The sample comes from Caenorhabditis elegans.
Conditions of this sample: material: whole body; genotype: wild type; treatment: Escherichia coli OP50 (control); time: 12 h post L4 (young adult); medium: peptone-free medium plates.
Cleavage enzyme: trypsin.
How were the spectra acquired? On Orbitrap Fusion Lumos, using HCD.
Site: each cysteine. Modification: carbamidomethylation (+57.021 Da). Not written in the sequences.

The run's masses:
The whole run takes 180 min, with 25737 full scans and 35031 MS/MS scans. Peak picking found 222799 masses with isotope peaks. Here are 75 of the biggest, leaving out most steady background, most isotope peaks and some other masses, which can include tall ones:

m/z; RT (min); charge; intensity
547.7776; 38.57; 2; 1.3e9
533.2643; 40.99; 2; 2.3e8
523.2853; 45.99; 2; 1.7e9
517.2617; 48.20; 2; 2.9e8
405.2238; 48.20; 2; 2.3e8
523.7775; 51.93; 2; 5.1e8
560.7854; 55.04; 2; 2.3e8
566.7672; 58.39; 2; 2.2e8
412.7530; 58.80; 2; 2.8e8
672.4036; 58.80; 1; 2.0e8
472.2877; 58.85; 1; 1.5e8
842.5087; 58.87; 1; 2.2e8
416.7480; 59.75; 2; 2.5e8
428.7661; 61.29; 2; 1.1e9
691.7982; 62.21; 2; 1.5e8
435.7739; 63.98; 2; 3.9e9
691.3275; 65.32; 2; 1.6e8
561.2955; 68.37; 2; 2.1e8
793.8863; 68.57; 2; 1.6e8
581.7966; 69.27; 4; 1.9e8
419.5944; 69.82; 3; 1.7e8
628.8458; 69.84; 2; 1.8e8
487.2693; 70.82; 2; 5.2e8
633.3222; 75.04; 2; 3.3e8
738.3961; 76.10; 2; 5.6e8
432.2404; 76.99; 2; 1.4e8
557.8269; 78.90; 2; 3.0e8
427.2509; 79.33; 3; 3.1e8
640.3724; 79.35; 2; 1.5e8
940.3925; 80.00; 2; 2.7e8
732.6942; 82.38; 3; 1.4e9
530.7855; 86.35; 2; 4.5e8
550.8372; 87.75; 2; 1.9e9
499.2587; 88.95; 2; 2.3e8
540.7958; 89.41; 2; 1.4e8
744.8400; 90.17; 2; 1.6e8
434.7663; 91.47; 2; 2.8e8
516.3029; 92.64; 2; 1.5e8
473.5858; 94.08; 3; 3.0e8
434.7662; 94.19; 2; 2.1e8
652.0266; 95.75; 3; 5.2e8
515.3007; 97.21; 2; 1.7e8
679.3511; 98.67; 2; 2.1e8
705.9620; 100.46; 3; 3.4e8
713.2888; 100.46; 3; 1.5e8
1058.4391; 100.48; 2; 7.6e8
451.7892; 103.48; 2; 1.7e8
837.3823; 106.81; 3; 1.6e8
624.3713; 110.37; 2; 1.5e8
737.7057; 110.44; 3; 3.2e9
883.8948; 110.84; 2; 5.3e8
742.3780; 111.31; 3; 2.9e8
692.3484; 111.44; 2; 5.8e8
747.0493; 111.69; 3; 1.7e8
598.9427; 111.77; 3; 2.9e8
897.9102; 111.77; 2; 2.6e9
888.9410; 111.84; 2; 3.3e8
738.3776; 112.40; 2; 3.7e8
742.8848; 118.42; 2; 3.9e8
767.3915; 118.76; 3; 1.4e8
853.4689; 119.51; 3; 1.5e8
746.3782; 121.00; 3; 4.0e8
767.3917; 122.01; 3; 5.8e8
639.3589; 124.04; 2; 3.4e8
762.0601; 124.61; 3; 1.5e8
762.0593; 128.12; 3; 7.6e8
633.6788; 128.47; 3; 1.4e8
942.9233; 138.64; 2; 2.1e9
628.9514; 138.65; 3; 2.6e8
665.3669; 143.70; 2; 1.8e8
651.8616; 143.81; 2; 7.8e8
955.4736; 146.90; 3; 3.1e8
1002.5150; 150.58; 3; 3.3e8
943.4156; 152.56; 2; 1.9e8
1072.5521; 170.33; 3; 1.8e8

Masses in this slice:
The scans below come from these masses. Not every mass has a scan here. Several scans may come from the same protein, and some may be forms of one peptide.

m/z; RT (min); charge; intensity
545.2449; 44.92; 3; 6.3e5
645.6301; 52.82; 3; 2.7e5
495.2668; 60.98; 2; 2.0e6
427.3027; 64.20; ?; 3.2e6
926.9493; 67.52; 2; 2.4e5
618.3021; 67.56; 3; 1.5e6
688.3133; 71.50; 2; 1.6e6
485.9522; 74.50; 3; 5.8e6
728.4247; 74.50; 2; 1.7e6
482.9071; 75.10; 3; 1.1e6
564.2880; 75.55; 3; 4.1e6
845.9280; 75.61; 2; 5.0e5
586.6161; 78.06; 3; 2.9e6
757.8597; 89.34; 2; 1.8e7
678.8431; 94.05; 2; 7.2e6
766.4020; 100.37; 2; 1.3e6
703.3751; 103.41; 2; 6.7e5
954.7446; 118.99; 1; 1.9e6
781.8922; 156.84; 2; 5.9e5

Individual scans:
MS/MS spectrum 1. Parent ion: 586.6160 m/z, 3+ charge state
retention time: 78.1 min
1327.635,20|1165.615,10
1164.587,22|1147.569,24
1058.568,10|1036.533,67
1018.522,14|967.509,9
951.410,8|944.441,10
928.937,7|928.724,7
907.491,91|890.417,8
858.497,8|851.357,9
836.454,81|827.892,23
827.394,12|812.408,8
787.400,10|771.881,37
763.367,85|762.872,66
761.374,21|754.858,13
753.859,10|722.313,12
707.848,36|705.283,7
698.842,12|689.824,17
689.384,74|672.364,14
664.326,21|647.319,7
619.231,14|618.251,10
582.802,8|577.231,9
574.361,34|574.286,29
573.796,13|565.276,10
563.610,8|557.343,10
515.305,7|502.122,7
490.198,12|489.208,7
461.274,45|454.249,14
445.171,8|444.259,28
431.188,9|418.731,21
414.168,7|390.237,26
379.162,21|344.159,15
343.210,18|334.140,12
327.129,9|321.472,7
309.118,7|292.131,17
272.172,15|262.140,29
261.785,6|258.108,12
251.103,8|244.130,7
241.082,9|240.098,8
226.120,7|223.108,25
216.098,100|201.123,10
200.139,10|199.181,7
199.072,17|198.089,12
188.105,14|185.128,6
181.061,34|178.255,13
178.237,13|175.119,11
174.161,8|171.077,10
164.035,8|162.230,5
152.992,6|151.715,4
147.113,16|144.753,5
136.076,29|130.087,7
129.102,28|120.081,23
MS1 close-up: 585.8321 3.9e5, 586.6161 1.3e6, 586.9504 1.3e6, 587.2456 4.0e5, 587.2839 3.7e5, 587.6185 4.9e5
Peak labels: 147.113: y1+ +K | 262.140: y2+ +D | 390.237: y3+ +K | 461.274: y4+ +A | 574.361: y5+ +I | 689.384: y6+ +D | 836.454: y7+ +F | 418.731: y7++ | 907.491: y8+ +A | 454.249: y8++ | 1036.533: y9+ +E | 1164.587: y10+ +Q | 582.802: y10++ | 664.326: y11++ +Y | 707.848: y12++ +S | 771.881: y13++ +Q | 216.098: b2+ +SQ | 344.159: b3+ +Q | 431.188: b4+ +S | 722.313: b6+ +YQ | 851.357: b7+ +E | 129.102: y1-H2O+ | 130.087: y1-NH3+ | 244.130: y2-H2O+ | 672.364: y6-NH3+ | 1018.522: y9-H2O+ | 1147.569: y10-NH3+ | 573.796: y10-H2O++ | 574.286: y10-NH3++ | 698.842: y12-H2O++ | 762.872: y13-H2O++ | 763.367: y13-NH3++ | 827.394: y14-NH3++ | 198.089: b2-H2O+ | 199.072: b2-NH3+ | 327.129: b3-NH3+ | 414.168: b4-NH3+ | 577.231: b5-NH3+ | 705.283: b6-NH3+ | 188.105: a2+ | 185.128: internal IA | 200.139: internal AK | 223.108: internal SY-CO | 240.098: internal QE-H2O | 251.103: internal SY | 258.108: internal QE | 292.131: internal YQ | 334.140: internal AFD | 379.162: internal QSY | 120.081: F immonium | 136.076: Y immonium | 827.892: y14-NH3++ isotope
Putative IDs:
- SQQSYQEAFDIAKDK 99%
Protein: 14-3-3-like protein 2 (ftt-2, Q20655)

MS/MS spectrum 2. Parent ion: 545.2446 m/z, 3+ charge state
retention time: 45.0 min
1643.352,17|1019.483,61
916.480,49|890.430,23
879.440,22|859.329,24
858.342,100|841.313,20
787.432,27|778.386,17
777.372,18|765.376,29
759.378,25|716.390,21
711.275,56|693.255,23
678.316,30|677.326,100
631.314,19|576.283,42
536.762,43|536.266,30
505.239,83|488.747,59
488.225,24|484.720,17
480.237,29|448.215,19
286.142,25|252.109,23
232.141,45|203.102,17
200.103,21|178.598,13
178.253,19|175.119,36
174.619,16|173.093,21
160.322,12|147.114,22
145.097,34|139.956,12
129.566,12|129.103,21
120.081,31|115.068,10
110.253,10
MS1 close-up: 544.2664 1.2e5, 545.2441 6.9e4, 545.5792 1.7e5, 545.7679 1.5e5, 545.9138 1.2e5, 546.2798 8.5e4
Peak labels: 175.119: y1+ +R | 232.141: y2+ +G | 448.215: y4+ +TD | 505.239: y5+ +G | 576.283: y6+ +A | 677.326: y7+ +T | 252.109: b2+ +NH | 711.275: b6+ | 858.342: b7+ +F | 759.378: y8-NH3+ | 693.255: b6-H2O+ | 841.313: b7-NH3+ | 145.097: internal TA-CO | 173.093: internal TA | 120.081: F immonium
Putative IDs:
- NHNESEFVTAGTDGR 99%
Protein: U3 small nucleolar RNA-associated protein 13 C-terminal domain-containing protein (CELE_Y53C12B.1, O18215)

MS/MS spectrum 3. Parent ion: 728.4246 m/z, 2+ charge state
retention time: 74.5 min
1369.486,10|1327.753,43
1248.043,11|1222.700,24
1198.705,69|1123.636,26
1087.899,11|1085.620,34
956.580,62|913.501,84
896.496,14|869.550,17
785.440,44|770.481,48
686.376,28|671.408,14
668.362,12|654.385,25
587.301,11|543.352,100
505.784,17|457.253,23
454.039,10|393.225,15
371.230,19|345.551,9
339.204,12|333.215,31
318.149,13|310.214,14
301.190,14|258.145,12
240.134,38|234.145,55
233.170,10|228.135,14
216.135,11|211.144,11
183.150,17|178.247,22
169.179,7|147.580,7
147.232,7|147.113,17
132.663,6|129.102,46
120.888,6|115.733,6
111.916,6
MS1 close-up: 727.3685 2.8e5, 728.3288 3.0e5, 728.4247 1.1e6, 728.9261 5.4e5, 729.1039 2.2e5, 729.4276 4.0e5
Peak labels: 147.113: y1+ +K | 234.145: y2+ +S | 333.215: y3+ +V | 543.352: y5+ +PI | 671.408: y6+ +Q | 770.481: y7+ +V | 869.550: y8+ +V | 956.580: y9+ +S | 1085.620: y10+ +E | 1198.705: y11+ +L | 1327.753: y12+ +E | 258.145: b2+ +KE | 371.230: b3+ +L | 587.301: b5+ +ES | 686.376: b6+ +V | 785.440: b7+ +V | 393.225: b7++ | 913.501: b8+ +Q | 457.253: b8++ | 505.784: b9++ +P | 1123.636: b10+ +I | 1222.700: b11+ +V | 129.102: y1-H2O+ | 216.135: y2-H2O+ | 654.385: y6-NH3+ | 240.134: b2-H2O+ | 668.362: b6-H2O+ | 183.150: internal PI-CO | 211.144: internal PI | 228.135: internal VQ | 310.214: internal PIV | 339.204: internal QPI
Putative IDs:
- KELESVVQPIVSK 99%
Protein: Endoplasmic reticulum chaperone BiP homolog (hsp-4, P20163)

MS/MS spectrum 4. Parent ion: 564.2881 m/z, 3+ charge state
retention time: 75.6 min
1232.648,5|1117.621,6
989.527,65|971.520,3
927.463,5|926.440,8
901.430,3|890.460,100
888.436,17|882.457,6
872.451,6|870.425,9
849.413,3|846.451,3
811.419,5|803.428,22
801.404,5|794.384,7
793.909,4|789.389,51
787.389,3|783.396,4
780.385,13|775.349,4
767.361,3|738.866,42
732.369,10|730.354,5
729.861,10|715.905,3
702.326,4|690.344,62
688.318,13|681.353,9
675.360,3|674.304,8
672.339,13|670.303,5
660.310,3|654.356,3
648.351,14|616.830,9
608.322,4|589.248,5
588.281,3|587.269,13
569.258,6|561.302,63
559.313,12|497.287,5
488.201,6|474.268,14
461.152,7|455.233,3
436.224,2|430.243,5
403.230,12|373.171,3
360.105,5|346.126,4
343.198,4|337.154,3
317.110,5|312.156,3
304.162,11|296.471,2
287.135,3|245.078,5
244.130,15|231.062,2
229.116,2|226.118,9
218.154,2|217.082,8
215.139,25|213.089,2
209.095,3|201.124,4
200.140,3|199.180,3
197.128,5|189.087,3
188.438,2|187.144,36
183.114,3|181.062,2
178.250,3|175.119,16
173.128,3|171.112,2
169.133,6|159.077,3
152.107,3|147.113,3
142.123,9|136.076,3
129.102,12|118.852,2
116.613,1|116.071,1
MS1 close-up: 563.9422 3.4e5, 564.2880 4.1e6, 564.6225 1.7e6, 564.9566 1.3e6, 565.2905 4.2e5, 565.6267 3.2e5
Peak labels: 175.119: y1+ +R | 304.162: y2+ +E | 403.230: y3+ +V | 474.268: y4+ +A | 561.302: y5+ +S | 690.344: y6+ +E | 803.428: y7+ +I | 890.460: y8+ +S | 989.527: y9+ +V | 1117.621: y10+ +K | 559.313: y10++ | 1232.648: y11+ +D | 616.830: y11++ | 681.353: y12++ +E | 738.866: y13++ +D | 789.389: y14++ +T | 215.139: b2+ +LT | 702.326: b6+ | 801.404: b7+ +V | 888.436: b8+ +S | 287.135: y2-NH3+ | 672.339: y6-H2O+ | 872.451: y8-H2O+ | 971.520: y9-H2O+ | 608.322: y11-NH3++ | 729.861: y13-H2O++ | 730.354: y13-NH3++ | 780.385: y14-H2O++ | 197.128: b2-H2O+ | 312.156: b3-H2O+ | 783.396: b7-H2O+ | 870.425: b8-H2O+ | 187.144: a2+ | 159.077: internal SA | 171.112: internal AV | 173.128: internal SI-CO | 183.114: internal SI-H2O | 189.087: internal TD-CO | 201.124: internal SI | 217.082: internal TD | 244.130: internal DK | 245.078: internal DE | 343.198: internal DKV | 346.126: internal TDE | 360.105: internal DED | 373.171: internal EDK | 461.152: internal TDED | 488.201: internal DEDK
Putative IDs:
- LTDEDKVSIESAVER 99%
Protein: Endoplasmic reticulum chaperone BiP homolog (hsp-4, P20163)

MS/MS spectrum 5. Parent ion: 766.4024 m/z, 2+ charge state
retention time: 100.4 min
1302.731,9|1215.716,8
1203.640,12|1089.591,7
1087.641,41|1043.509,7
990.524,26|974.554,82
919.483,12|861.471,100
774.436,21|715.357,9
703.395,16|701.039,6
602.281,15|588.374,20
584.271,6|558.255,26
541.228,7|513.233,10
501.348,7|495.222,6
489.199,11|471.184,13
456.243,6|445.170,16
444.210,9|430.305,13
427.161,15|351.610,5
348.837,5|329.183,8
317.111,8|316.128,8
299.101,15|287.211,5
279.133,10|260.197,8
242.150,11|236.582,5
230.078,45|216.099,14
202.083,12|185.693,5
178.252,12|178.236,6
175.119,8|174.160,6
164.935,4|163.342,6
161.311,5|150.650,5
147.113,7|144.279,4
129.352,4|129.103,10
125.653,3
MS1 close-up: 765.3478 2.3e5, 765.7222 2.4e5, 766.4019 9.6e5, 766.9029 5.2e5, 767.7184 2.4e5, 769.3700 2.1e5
Peak labels: 147.113: y1+ +K | 260.197: y2+ +I | 430.305: y4+ +GI | 588.374: y6+ +SA | 703.395: y7+ +D | 774.436: y8+ +A | 861.471: y9+ +S | 974.554: y10+ +I | 1087.641: y11+ +L | 1302.731: y13+ +SQ | 230.078: b2+ +ND | 317.111: b3+ +S | 445.170: b4+ +Q | 558.255: b5+ +L | 129.103: y1-H2O+ | 299.101: b3-H2O+ | 427.161: b4-H2O+ | 541.228: b5-NH3+ | 202.083: a2+ | 216.099: internal SQ | 242.150: internal QL | 329.183: internal SQL | 444.210: internal DSQL
Putative IDs:
- NDSQLISADSAGIIK 99%
Protein: U3 small nucleolar RNA-associated protein 13 C-terminal domain-containing protein (CELE_Y53C12B.1, O18215)

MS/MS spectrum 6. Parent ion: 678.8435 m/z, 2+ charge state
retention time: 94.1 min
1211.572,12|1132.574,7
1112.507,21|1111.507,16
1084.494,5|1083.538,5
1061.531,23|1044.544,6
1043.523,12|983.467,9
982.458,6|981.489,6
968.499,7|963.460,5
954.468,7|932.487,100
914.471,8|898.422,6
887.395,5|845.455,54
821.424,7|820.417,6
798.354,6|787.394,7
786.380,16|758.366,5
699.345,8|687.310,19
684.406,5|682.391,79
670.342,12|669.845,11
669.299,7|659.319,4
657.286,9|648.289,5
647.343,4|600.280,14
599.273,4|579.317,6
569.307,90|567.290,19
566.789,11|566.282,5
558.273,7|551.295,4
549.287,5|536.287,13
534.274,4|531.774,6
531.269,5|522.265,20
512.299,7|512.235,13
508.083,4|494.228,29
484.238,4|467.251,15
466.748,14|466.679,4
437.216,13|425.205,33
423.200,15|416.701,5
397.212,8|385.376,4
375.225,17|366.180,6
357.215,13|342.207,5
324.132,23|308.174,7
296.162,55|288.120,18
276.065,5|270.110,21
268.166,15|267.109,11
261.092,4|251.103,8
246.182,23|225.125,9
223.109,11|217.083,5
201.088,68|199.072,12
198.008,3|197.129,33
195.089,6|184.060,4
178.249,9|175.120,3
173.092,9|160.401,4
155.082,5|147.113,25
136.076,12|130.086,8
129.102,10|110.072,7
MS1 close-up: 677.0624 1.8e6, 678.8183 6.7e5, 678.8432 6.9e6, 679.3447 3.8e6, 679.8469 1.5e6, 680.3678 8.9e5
Peak labels: 147.113: y1+ +K | 246.182: y2+ +V | 375.225: y3+ +E | 569.307: y5+ +GH | 682.391: y6+ +L | 845.455: y7+ +Y | 932.487: y8+ +S | 466.748: y8++ | 1061.531: y9+ +E | 531.269: y9++ | 1132.574: y10+ +A | 566.789: y10++ | 225.125: b2+ +[-17.0265]-QI | 296.162: b3+ +A | 425.205: b4+ +E | 512.235: b5+ +S | 1111.507: b10+ | 129.102: y1-H2O+ | 130.086: y1-NH3+ | 357.215: y3-H2O+ | 551.295: y5-H2O+ | 914.471: y8-H2O+ | 1043.523: y9-H2O+ | 522.265: y9-H2O++ | 558.273: y10-NH3++ | 494.228: b5-H2O+ | 657.286: b6-H2O+ | 197.129: a2+ | 268.166: a3+ | 397.212: a4+ | 669.845: precursor-H2O++ | 173.092: internal AE-CO | 195.089: internal GH | 199.072: internal ES-H2O | 201.088: internal AE | 217.083: internal ES | 223.109: internal SY-CO | 251.103: internal SY | 267.109: internal HE | 270.110: internal AES-H2O | 288.120: internal AES | 308.174: internal LGH | 324.132: internal GHE | 366.180: internal HEV | 423.200: internal GHEV | 437.216: internal LGHE | 110.072: H immonium | 136.076: Y immonium | 467.251: y8++ isotope | 531.774: y9++ isotope | 670.342: precursor-H2O++ isotope | 1112.507: b10+ isotope
Putative IDs:
- [-17.0265]-QIAESYLGHEVK 99%
Protein: Endoplasmic reticulum chaperone BiP homolog (hsp-4, P20163)

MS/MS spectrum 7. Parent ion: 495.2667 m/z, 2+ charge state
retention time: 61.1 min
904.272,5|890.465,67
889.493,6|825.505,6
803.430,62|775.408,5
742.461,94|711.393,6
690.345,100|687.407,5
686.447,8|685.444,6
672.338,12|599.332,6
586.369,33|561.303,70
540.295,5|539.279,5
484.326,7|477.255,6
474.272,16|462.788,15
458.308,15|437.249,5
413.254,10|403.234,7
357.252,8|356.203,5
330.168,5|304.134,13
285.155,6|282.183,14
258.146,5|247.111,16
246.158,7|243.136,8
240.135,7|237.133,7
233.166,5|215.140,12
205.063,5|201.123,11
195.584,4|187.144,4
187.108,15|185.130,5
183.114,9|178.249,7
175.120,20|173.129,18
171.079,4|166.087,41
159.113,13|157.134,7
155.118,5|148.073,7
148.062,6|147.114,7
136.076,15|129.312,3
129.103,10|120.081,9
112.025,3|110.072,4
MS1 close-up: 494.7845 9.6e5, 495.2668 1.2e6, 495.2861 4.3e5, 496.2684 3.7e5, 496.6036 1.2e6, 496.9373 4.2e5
Relative to scan 4, the neutral mass is about 701.32 Da lighter. Shared peaks include scan 4's y1+, y3+, y4+, y5+, y6+, y7+ and y8+. Moved by the same mass: scan 4's b8+ to 187.108 (b2+ here).
Peak labels: 175.120: y1+ +R | 403.234: y3+ +VE | 474.272: y4+ +A | 561.303: y5+ +S | 690.345: y6+ +E | 803.430: y7+ +I | 890.465: y8+ +S | 187.108: b2+ +VS | 672.338: y6-H2O+ | 282.183: b3-H2O+ | 159.113: a2+ | 173.129: internal SI-CO | 183.114: internal SI-H2O | 201.123: internal SI | 215.140: internal IE-CO | 240.135: internal SAV-H2O | 243.136: internal IE | 258.146: internal SAV | 330.168: internal SIE
Putative IDs:
- VSIESAVER 99%
Protein: Endoplasmic reticulum chaperone BiP homolog (hsp-4, P20163)
Likely interfering peptide: VM[+15.9949]GVQLVAR (2+), giving 246.158: y2+ | 247.111: b2+ | 304.134: b3+ | 458.308: y4+ | 586.369: y5+ | 685.444: y6+ | 742.461: y7+ | 889.493: y8+

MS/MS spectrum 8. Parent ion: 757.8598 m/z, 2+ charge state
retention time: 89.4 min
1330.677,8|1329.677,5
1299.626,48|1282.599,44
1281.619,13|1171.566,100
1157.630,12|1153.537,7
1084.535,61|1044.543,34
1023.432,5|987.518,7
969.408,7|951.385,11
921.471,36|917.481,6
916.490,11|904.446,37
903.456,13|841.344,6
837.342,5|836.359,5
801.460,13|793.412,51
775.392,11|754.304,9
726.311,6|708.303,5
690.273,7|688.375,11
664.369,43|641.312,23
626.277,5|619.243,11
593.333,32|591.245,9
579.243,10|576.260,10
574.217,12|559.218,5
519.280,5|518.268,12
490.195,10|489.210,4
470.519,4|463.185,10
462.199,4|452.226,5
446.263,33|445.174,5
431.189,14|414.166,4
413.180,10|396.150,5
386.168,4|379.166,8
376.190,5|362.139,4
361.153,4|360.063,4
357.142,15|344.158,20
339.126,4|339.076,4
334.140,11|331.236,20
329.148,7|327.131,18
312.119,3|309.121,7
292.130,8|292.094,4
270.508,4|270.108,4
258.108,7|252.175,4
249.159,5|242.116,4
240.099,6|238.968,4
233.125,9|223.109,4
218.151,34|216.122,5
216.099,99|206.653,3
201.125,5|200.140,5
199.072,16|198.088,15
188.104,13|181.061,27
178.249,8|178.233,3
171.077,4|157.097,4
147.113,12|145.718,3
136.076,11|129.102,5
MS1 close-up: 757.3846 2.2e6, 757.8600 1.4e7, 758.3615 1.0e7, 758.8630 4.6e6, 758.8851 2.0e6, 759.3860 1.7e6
Relative to scan 1, this peptide measures about 243.12 Da lighter. The peaks in common include that scan's b2+, b3+, b4+ and y1+. Moved by the same mass: scan 1's y4+ to 218.151 (y2+ here), y5+ to 331.236 (y3+ here), y6+ to 446.263 (y4+ here), y7+ to 593.333 (y5+ here), y8+ to 664.369 (y6+ here).
Peak labels: 147.113: y1+ +K | 218.151: y2+ +A | 331.236: y3+ +I | 446.263: y4+ +D | 593.333: y5+ +F | 664.369: y6+ +A | 793.412: y7+ +E | 921.471: y8+ +Q | 1084.535: y9+ +Y | 1171.566: y10+ +S | 1299.626: y11+ +Q | 216.099: b2+ +SQ | 344.158: b3+ +Q | 431.189: b4+ +S | 129.102: y1-H2O+ | 200.140: y2-H2O+ | 201.125: y2-NH3+ | 903.456: y8-H2O+ | 904.446: y8-NH3+ | 1281.619: y11-H2O+ | 1282.599: y11-NH3+ | 641.312: y11-H2O++ | 198.088: b2-H2O+ | 199.072: b2-NH3+ | 327.131: b3-NH3+ | 413.180: b4-H2O+ | 414.166: b4-NH3+ | 188.104: a2+ | 240.099: internal QE-H2O | 258.108: internal QE | 292.130: internal YQ | 329.148: internal QEA | 334.140: internal AFD | 376.190: internal FDI | 463.185: internal EAFD | 136.076: Y immonium
Putative IDs:
- SQQSYQEAFDIAK 99%
Protein: 14-3-3-like protein 2 (ftt-2, Q20655)

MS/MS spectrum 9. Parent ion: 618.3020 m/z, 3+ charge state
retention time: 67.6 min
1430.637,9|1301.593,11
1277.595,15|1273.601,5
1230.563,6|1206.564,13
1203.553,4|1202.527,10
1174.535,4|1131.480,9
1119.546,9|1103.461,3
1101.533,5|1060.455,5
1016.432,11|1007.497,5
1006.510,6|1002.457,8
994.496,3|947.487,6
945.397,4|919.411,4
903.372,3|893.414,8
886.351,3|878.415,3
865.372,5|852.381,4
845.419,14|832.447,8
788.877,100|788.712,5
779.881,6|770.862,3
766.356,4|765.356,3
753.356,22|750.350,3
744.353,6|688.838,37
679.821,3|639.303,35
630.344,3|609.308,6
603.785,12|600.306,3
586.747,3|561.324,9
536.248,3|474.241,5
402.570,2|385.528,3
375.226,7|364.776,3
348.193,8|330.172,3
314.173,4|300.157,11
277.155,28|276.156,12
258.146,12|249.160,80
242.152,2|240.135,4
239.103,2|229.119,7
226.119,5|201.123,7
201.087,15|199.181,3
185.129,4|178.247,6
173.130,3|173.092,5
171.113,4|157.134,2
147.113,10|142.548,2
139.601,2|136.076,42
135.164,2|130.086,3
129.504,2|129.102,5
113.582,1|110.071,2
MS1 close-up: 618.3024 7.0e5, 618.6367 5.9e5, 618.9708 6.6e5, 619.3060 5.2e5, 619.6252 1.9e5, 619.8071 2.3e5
Peak labels: 147.113: y1+ +K | 276.156: y2+ +E | 375.226: y3+ +V | 561.324: y5+ +SV | 832.447: y7+ +RN[+0.9840] | 947.487: y8+ +D | 474.241: y8++ | 1206.564: y11+ +SGD | 603.785: y11++ | 1277.595: y12+ +A | 639.303: y12++ | 688.838: y13++ +V | 753.356: y14++ +E | 788.877: y15++ +A | 845.419: y16++ +L | 277.155: b2+ +YL | 348.193: b3+ +A | 129.102: y1-H2O+ | 130.086: y1-NH3+ | 258.146: y2-H2O+ | 744.353: y14-H2O++ | 779.881: y15-H2O++ | 249.160: a2+ | 157.134: internal LA-CO | 171.113: internal VA | 173.092: internal AE-CO | 185.129: internal LA | 201.087: internal AE | 201.123: internal EV-CO | 229.119: internal EV | 300.157: internal AEV | 314.173: internal LAE | 136.076: Y immonium
Putative IDs:
- YLAEVASGDDRN[+0.9840]SVVEK 98%
Protein: 14-3-3-like protein 2 (ftt-2, Q20655)

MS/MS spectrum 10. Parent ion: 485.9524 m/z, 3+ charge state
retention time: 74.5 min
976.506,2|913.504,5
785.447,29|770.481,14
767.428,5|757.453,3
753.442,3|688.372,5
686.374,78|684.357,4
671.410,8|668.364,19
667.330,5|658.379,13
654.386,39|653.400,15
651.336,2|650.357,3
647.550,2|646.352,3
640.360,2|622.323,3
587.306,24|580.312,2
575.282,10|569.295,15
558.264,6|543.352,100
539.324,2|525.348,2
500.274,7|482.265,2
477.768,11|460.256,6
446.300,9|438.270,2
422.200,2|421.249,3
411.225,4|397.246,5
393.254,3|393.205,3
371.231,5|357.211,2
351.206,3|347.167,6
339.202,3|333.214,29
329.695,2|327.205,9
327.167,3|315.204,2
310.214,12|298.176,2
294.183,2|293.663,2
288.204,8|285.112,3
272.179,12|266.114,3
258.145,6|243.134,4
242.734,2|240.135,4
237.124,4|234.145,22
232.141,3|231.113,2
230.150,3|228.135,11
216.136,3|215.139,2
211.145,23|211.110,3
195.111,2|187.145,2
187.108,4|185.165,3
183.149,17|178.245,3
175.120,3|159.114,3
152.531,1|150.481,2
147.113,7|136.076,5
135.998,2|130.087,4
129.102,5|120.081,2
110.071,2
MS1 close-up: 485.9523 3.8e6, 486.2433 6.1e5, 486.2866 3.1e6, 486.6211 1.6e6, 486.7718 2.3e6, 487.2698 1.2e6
The same neutral mass as scan 3, at another charge and at about the same time. The peaks in common include scan 3's b7+, b8+, y1+, y2+, y3+, y5+, y6+ and y7+.
Peak labels: 147.113: y1+ +K | 234.145: y2+ +S | 333.214: y3+ +V | 446.300: y4+ +I | 543.352: y5+ +P | 272.179: y5++ | 671.410: y6+ +Q | 770.481: y7+ +V | 258.145: b2+ +KE | 371.231: b3+ +L | 500.274: b4+ +E | 587.306: b5+ +S | 686.374: b6+ +V | 785.447: b7+ +V | 913.504: b8+ +Q | 129.102: y1-H2O+ | 130.087: y1-NH3+ | 216.136: y2-H2O+ | 315.204: y3-H2O+ | 215.139: y4-NH3++ | 653.400: y6-H2O+ | 654.386: y6-NH3+ | 327.205: y6-H2O++ | 240.135: b2-H2O+ | 482.265: b4-H2O+ | 569.295: b5-H2O+ | 668.364: b6-H2O+ | 767.428: b7-H2O+ | 230.150: a2+ | 658.379: a6+ | 757.453: a7+ | 159.114: internal SV-CO | 183.149: internal PI-CO | 187.108: internal SV | 211.145: internal PI | 228.135: internal VQ | 243.134: internal EL | 310.214: internal PIV | 339.202: internal QPI | 397.246: internal PIVS | 438.270: internal VQPI
Putative IDs:
- KELESVVQPIVSK 99%
Protein: Endoplasmic reticulum chaperone BiP homolog (hsp-4, P20163)

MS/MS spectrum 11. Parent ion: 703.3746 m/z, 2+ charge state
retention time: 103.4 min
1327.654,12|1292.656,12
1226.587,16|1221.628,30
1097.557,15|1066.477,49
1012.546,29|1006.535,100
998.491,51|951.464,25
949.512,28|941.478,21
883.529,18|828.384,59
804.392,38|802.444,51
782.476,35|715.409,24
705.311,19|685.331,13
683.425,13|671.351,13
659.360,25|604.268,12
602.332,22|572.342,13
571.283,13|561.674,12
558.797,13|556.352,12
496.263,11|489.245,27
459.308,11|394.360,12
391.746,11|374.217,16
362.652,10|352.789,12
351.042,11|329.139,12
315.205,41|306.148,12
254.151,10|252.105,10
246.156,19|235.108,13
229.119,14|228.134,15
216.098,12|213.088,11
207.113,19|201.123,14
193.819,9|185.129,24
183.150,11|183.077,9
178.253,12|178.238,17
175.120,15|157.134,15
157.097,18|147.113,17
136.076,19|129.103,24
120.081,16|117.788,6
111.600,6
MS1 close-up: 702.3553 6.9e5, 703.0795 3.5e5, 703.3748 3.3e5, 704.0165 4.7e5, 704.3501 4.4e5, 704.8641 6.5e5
Peak labels: 175.120: y1+ +R | 246.156: y2+ +A | 374.217: y3+ +Q | 489.245: y4+ +D | 602.332: y5+ +I | 715.409: y6+ +L | 802.444: y7+ +S | 949.512: y8+ +F | 1006.535: y9+ +G | 1221.628: y11+ +SQ | 1292.656: y12+ +A | 185.129: b2+ +LA | 558.797: y10-H2O++ | 254.151: b3-H2O+ | 157.134: a2+ | 120.081: F immonium
Putative IDs:
- LASQGFSLIDQAR 99%
Protein: Uncharacterized protein C26F1.3 (C26F1.3, Q18232)

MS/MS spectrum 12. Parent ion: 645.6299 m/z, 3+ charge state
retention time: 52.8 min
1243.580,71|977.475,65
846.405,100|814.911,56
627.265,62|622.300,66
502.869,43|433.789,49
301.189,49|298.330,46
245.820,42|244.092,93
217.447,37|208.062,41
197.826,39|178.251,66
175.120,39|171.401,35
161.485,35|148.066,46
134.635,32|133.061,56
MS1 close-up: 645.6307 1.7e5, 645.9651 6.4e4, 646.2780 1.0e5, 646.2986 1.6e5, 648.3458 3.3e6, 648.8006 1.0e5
Peak labels: 175.120: y1+ +R | 977.475: y8+ | 1243.580: y10+ +HE | 622.300: y10++ | 846.405: y14++ | 244.092: b2+ +DQ
Putative IDs:
- DQTM[+15.9949]SIHETETQETLR 90%
Protein: U3 small nucleolar RNA-associated protein 13 C-terminal domain-containing protein (CELE_Y53C12B.1, O18215)

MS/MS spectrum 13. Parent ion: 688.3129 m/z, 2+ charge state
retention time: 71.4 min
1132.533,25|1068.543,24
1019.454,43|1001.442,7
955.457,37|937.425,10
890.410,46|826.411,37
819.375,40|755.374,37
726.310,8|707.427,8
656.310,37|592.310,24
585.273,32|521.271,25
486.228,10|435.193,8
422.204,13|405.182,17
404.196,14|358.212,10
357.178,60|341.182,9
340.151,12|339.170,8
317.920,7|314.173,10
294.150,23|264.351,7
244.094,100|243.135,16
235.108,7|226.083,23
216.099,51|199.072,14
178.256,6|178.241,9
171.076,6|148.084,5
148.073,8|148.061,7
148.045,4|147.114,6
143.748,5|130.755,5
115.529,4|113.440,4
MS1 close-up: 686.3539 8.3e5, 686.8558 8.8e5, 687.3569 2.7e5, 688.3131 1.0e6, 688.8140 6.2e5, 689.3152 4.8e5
Peak labels: 147.114: y1+ +K | 294.150: y2+ +M[+15.9949] | 422.204: y3+ +Q | 585.273: y4+ +Y | 656.310: y5+ +A | 819.375: y6+ +Y | 890.410: y7+ +A | 1019.454: y8+ +E | 1132.533: y9+ +L | 244.094: b2+ +NE | 357.178: b3+ +L | 358.212: y3-CH4SO+ | 404.196: y3-H2O+ | 405.182: y3-NH3+ | 521.271: y4-CH4SO+ | 592.310: y5-CH4SO+ | 755.374: y6-CH4SO+ | 826.411: y7-CH4SO+ | 955.457: y8-CH4SO+ | 1001.442: y8-H2O+ | 1068.543: y9-CH4SO+ | 226.083: b2-H2O+ | 339.170: b3-H2O+ | 340.151: b3-NH3+ | 216.099: a2+ | 235.108: internal AY | 243.135: internal EL | 314.173: internal LEA
Putative IDs:
- NELEAYAYQM[+15.9949]K 99%
Protein: Endoplasmic reticulum chaperone BiP homolog (hsp-4, P20163)

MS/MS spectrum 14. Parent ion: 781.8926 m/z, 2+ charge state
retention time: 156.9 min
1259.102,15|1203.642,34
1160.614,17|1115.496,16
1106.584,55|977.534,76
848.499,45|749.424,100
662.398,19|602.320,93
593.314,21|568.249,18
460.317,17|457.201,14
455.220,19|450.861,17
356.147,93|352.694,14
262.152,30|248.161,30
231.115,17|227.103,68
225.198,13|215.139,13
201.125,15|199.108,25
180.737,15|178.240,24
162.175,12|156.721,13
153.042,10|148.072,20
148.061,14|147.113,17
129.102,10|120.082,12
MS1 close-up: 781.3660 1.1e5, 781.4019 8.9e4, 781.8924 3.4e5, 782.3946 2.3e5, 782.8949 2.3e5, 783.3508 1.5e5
Peak labels: 147.113: y1+ +K | 248.161: y2+ +T | 460.317: y4+ +VL | 662.398: y6+ +AM | 749.424: y7+ +S | 848.499: y8+ +V | 977.534: y9+ +E | 1106.584: y10+ +E | 1203.642: y11+ +P | 602.320: y11++ | 457.201: b4+ | 129.102: y1-H2O+ | 593.314: y11-H2O++ | 568.249: b5-H2O+ | 231.115: a2+ | 199.108: internal TP | 215.139: internal LT | 227.103: internal PE | 356.147: internal PEE | 120.082: F immonium
Putative IDs:
- [-17.0265]-QFTPEEVSAMVLTK 99%
Protein: Endoplasmic reticulum chaperone BiP homolog (hsp-4, P20163)

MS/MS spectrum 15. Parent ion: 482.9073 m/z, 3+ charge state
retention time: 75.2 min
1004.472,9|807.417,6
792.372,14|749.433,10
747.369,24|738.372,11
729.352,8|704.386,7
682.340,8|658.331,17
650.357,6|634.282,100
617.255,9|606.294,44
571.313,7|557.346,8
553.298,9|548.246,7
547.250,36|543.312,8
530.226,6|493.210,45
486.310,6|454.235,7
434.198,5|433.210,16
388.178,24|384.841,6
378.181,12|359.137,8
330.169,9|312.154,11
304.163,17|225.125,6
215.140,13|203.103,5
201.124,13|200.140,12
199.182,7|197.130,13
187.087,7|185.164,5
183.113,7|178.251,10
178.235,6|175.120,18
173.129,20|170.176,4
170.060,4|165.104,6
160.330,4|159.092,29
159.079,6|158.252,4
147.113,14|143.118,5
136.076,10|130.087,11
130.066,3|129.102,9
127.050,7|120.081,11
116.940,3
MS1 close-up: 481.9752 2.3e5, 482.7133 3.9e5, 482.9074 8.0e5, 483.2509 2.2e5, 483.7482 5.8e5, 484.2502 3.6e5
Peak labels: 175.120: y1+ +R | 304.163: y2+ +E | 433.210: y3+ +E | 547.250: y4+ +N | 634.282: y5+ +S | 747.369: y6+ +L | 1004.472: y9+ +GAE | 201.124: b2+ +VT | 330.169: b3+ +E | 571.313: b6+ +LGA | 530.226: y4-NH3+ | 617.255: y5-NH3+ | 729.352: y6-H2O+ | 183.113: b2-H2O+ | 312.154: b3-H2O+ | 553.298: b6-H2O+ | 682.340: b7-H2O+ | 173.129: a2+
Putative IDs:
- VTELGAELSNEER 99%
Protein: 14-3-3-like protein 2 (ftt-2, Q20655)

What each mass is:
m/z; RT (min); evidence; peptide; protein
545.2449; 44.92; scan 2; NHNESEFVTAGTDGR; U3 small nucleolar RNA-associated protein 13 C-terminal domain-containing protein (O18215)
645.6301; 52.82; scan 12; DQTM[+15.9949]SIHETETQETLR; U3 small nucleolar RNA-associated protein 13 C-terminal domain-containing protein (O18215)
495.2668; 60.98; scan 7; VSIESAVER; hsp-4
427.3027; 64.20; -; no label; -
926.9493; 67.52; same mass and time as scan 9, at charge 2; YLAEVASGDDRN[+0.9840]SVVEK; ftt-2
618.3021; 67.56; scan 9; YLAEVASGDDRN[+0.9840]SVVEK; ftt-2
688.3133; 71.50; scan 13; NELEAYAYQM[+15.9949]K; hsp-4
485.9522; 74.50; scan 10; KELESVVQPIVSK; hsp-4
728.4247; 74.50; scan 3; KELESVVQPIVSK; hsp-4
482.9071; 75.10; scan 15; VTELGAELSNEER; ftt-2
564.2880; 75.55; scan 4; LTDEDKVSIESAVER; hsp-4
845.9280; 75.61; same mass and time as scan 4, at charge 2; LTDEDKVSIESAVER; hsp-4
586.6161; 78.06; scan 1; SQQSYQEAFDIAKDK; ftt-2
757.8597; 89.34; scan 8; SQQSYQEAFDIAK; ftt-2
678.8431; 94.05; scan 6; [-17.0265]-QIAESYLGHEVK; hsp-4
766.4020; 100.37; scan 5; NDSQLISADSAGIIK; U3 small nucleolar RNA-associated protein 13 C-terminal domain-containing protein (O18215)
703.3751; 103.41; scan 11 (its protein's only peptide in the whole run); LASQGFSLIDQAR; C26F1.3 (rests on one peptide)
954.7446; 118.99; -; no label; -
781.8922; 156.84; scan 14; [-17.0265]-QFTPEEVSAMVLTK; hsp-4

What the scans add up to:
- Scans 1, 8, 9 and 15: 4 peptides of 14-3-3-like protein 2 (ftt-2, Q20655). These scans cover residues 31-43 and 130-161 of its 248 residues.
- Scans 2, 5 and 12: 3 peptides of U3 small nucleolar RNA-associated protein 13 C-terminal domain-containing protein (CELE_Y53C12B.1, O18215). These scans cover residues 215-230, 576-590 and 616-630 of its 793 residues.
- Scans 3, 4, 6, 7, 10, 13 and 14: 6 peptides of Endoplasmic reticulum chaperone BiP homolog (hsp-4, P20163). These scans cover residues 141-154, 157-168, 565-575, 588-602 and 623-635 of its 657 residues.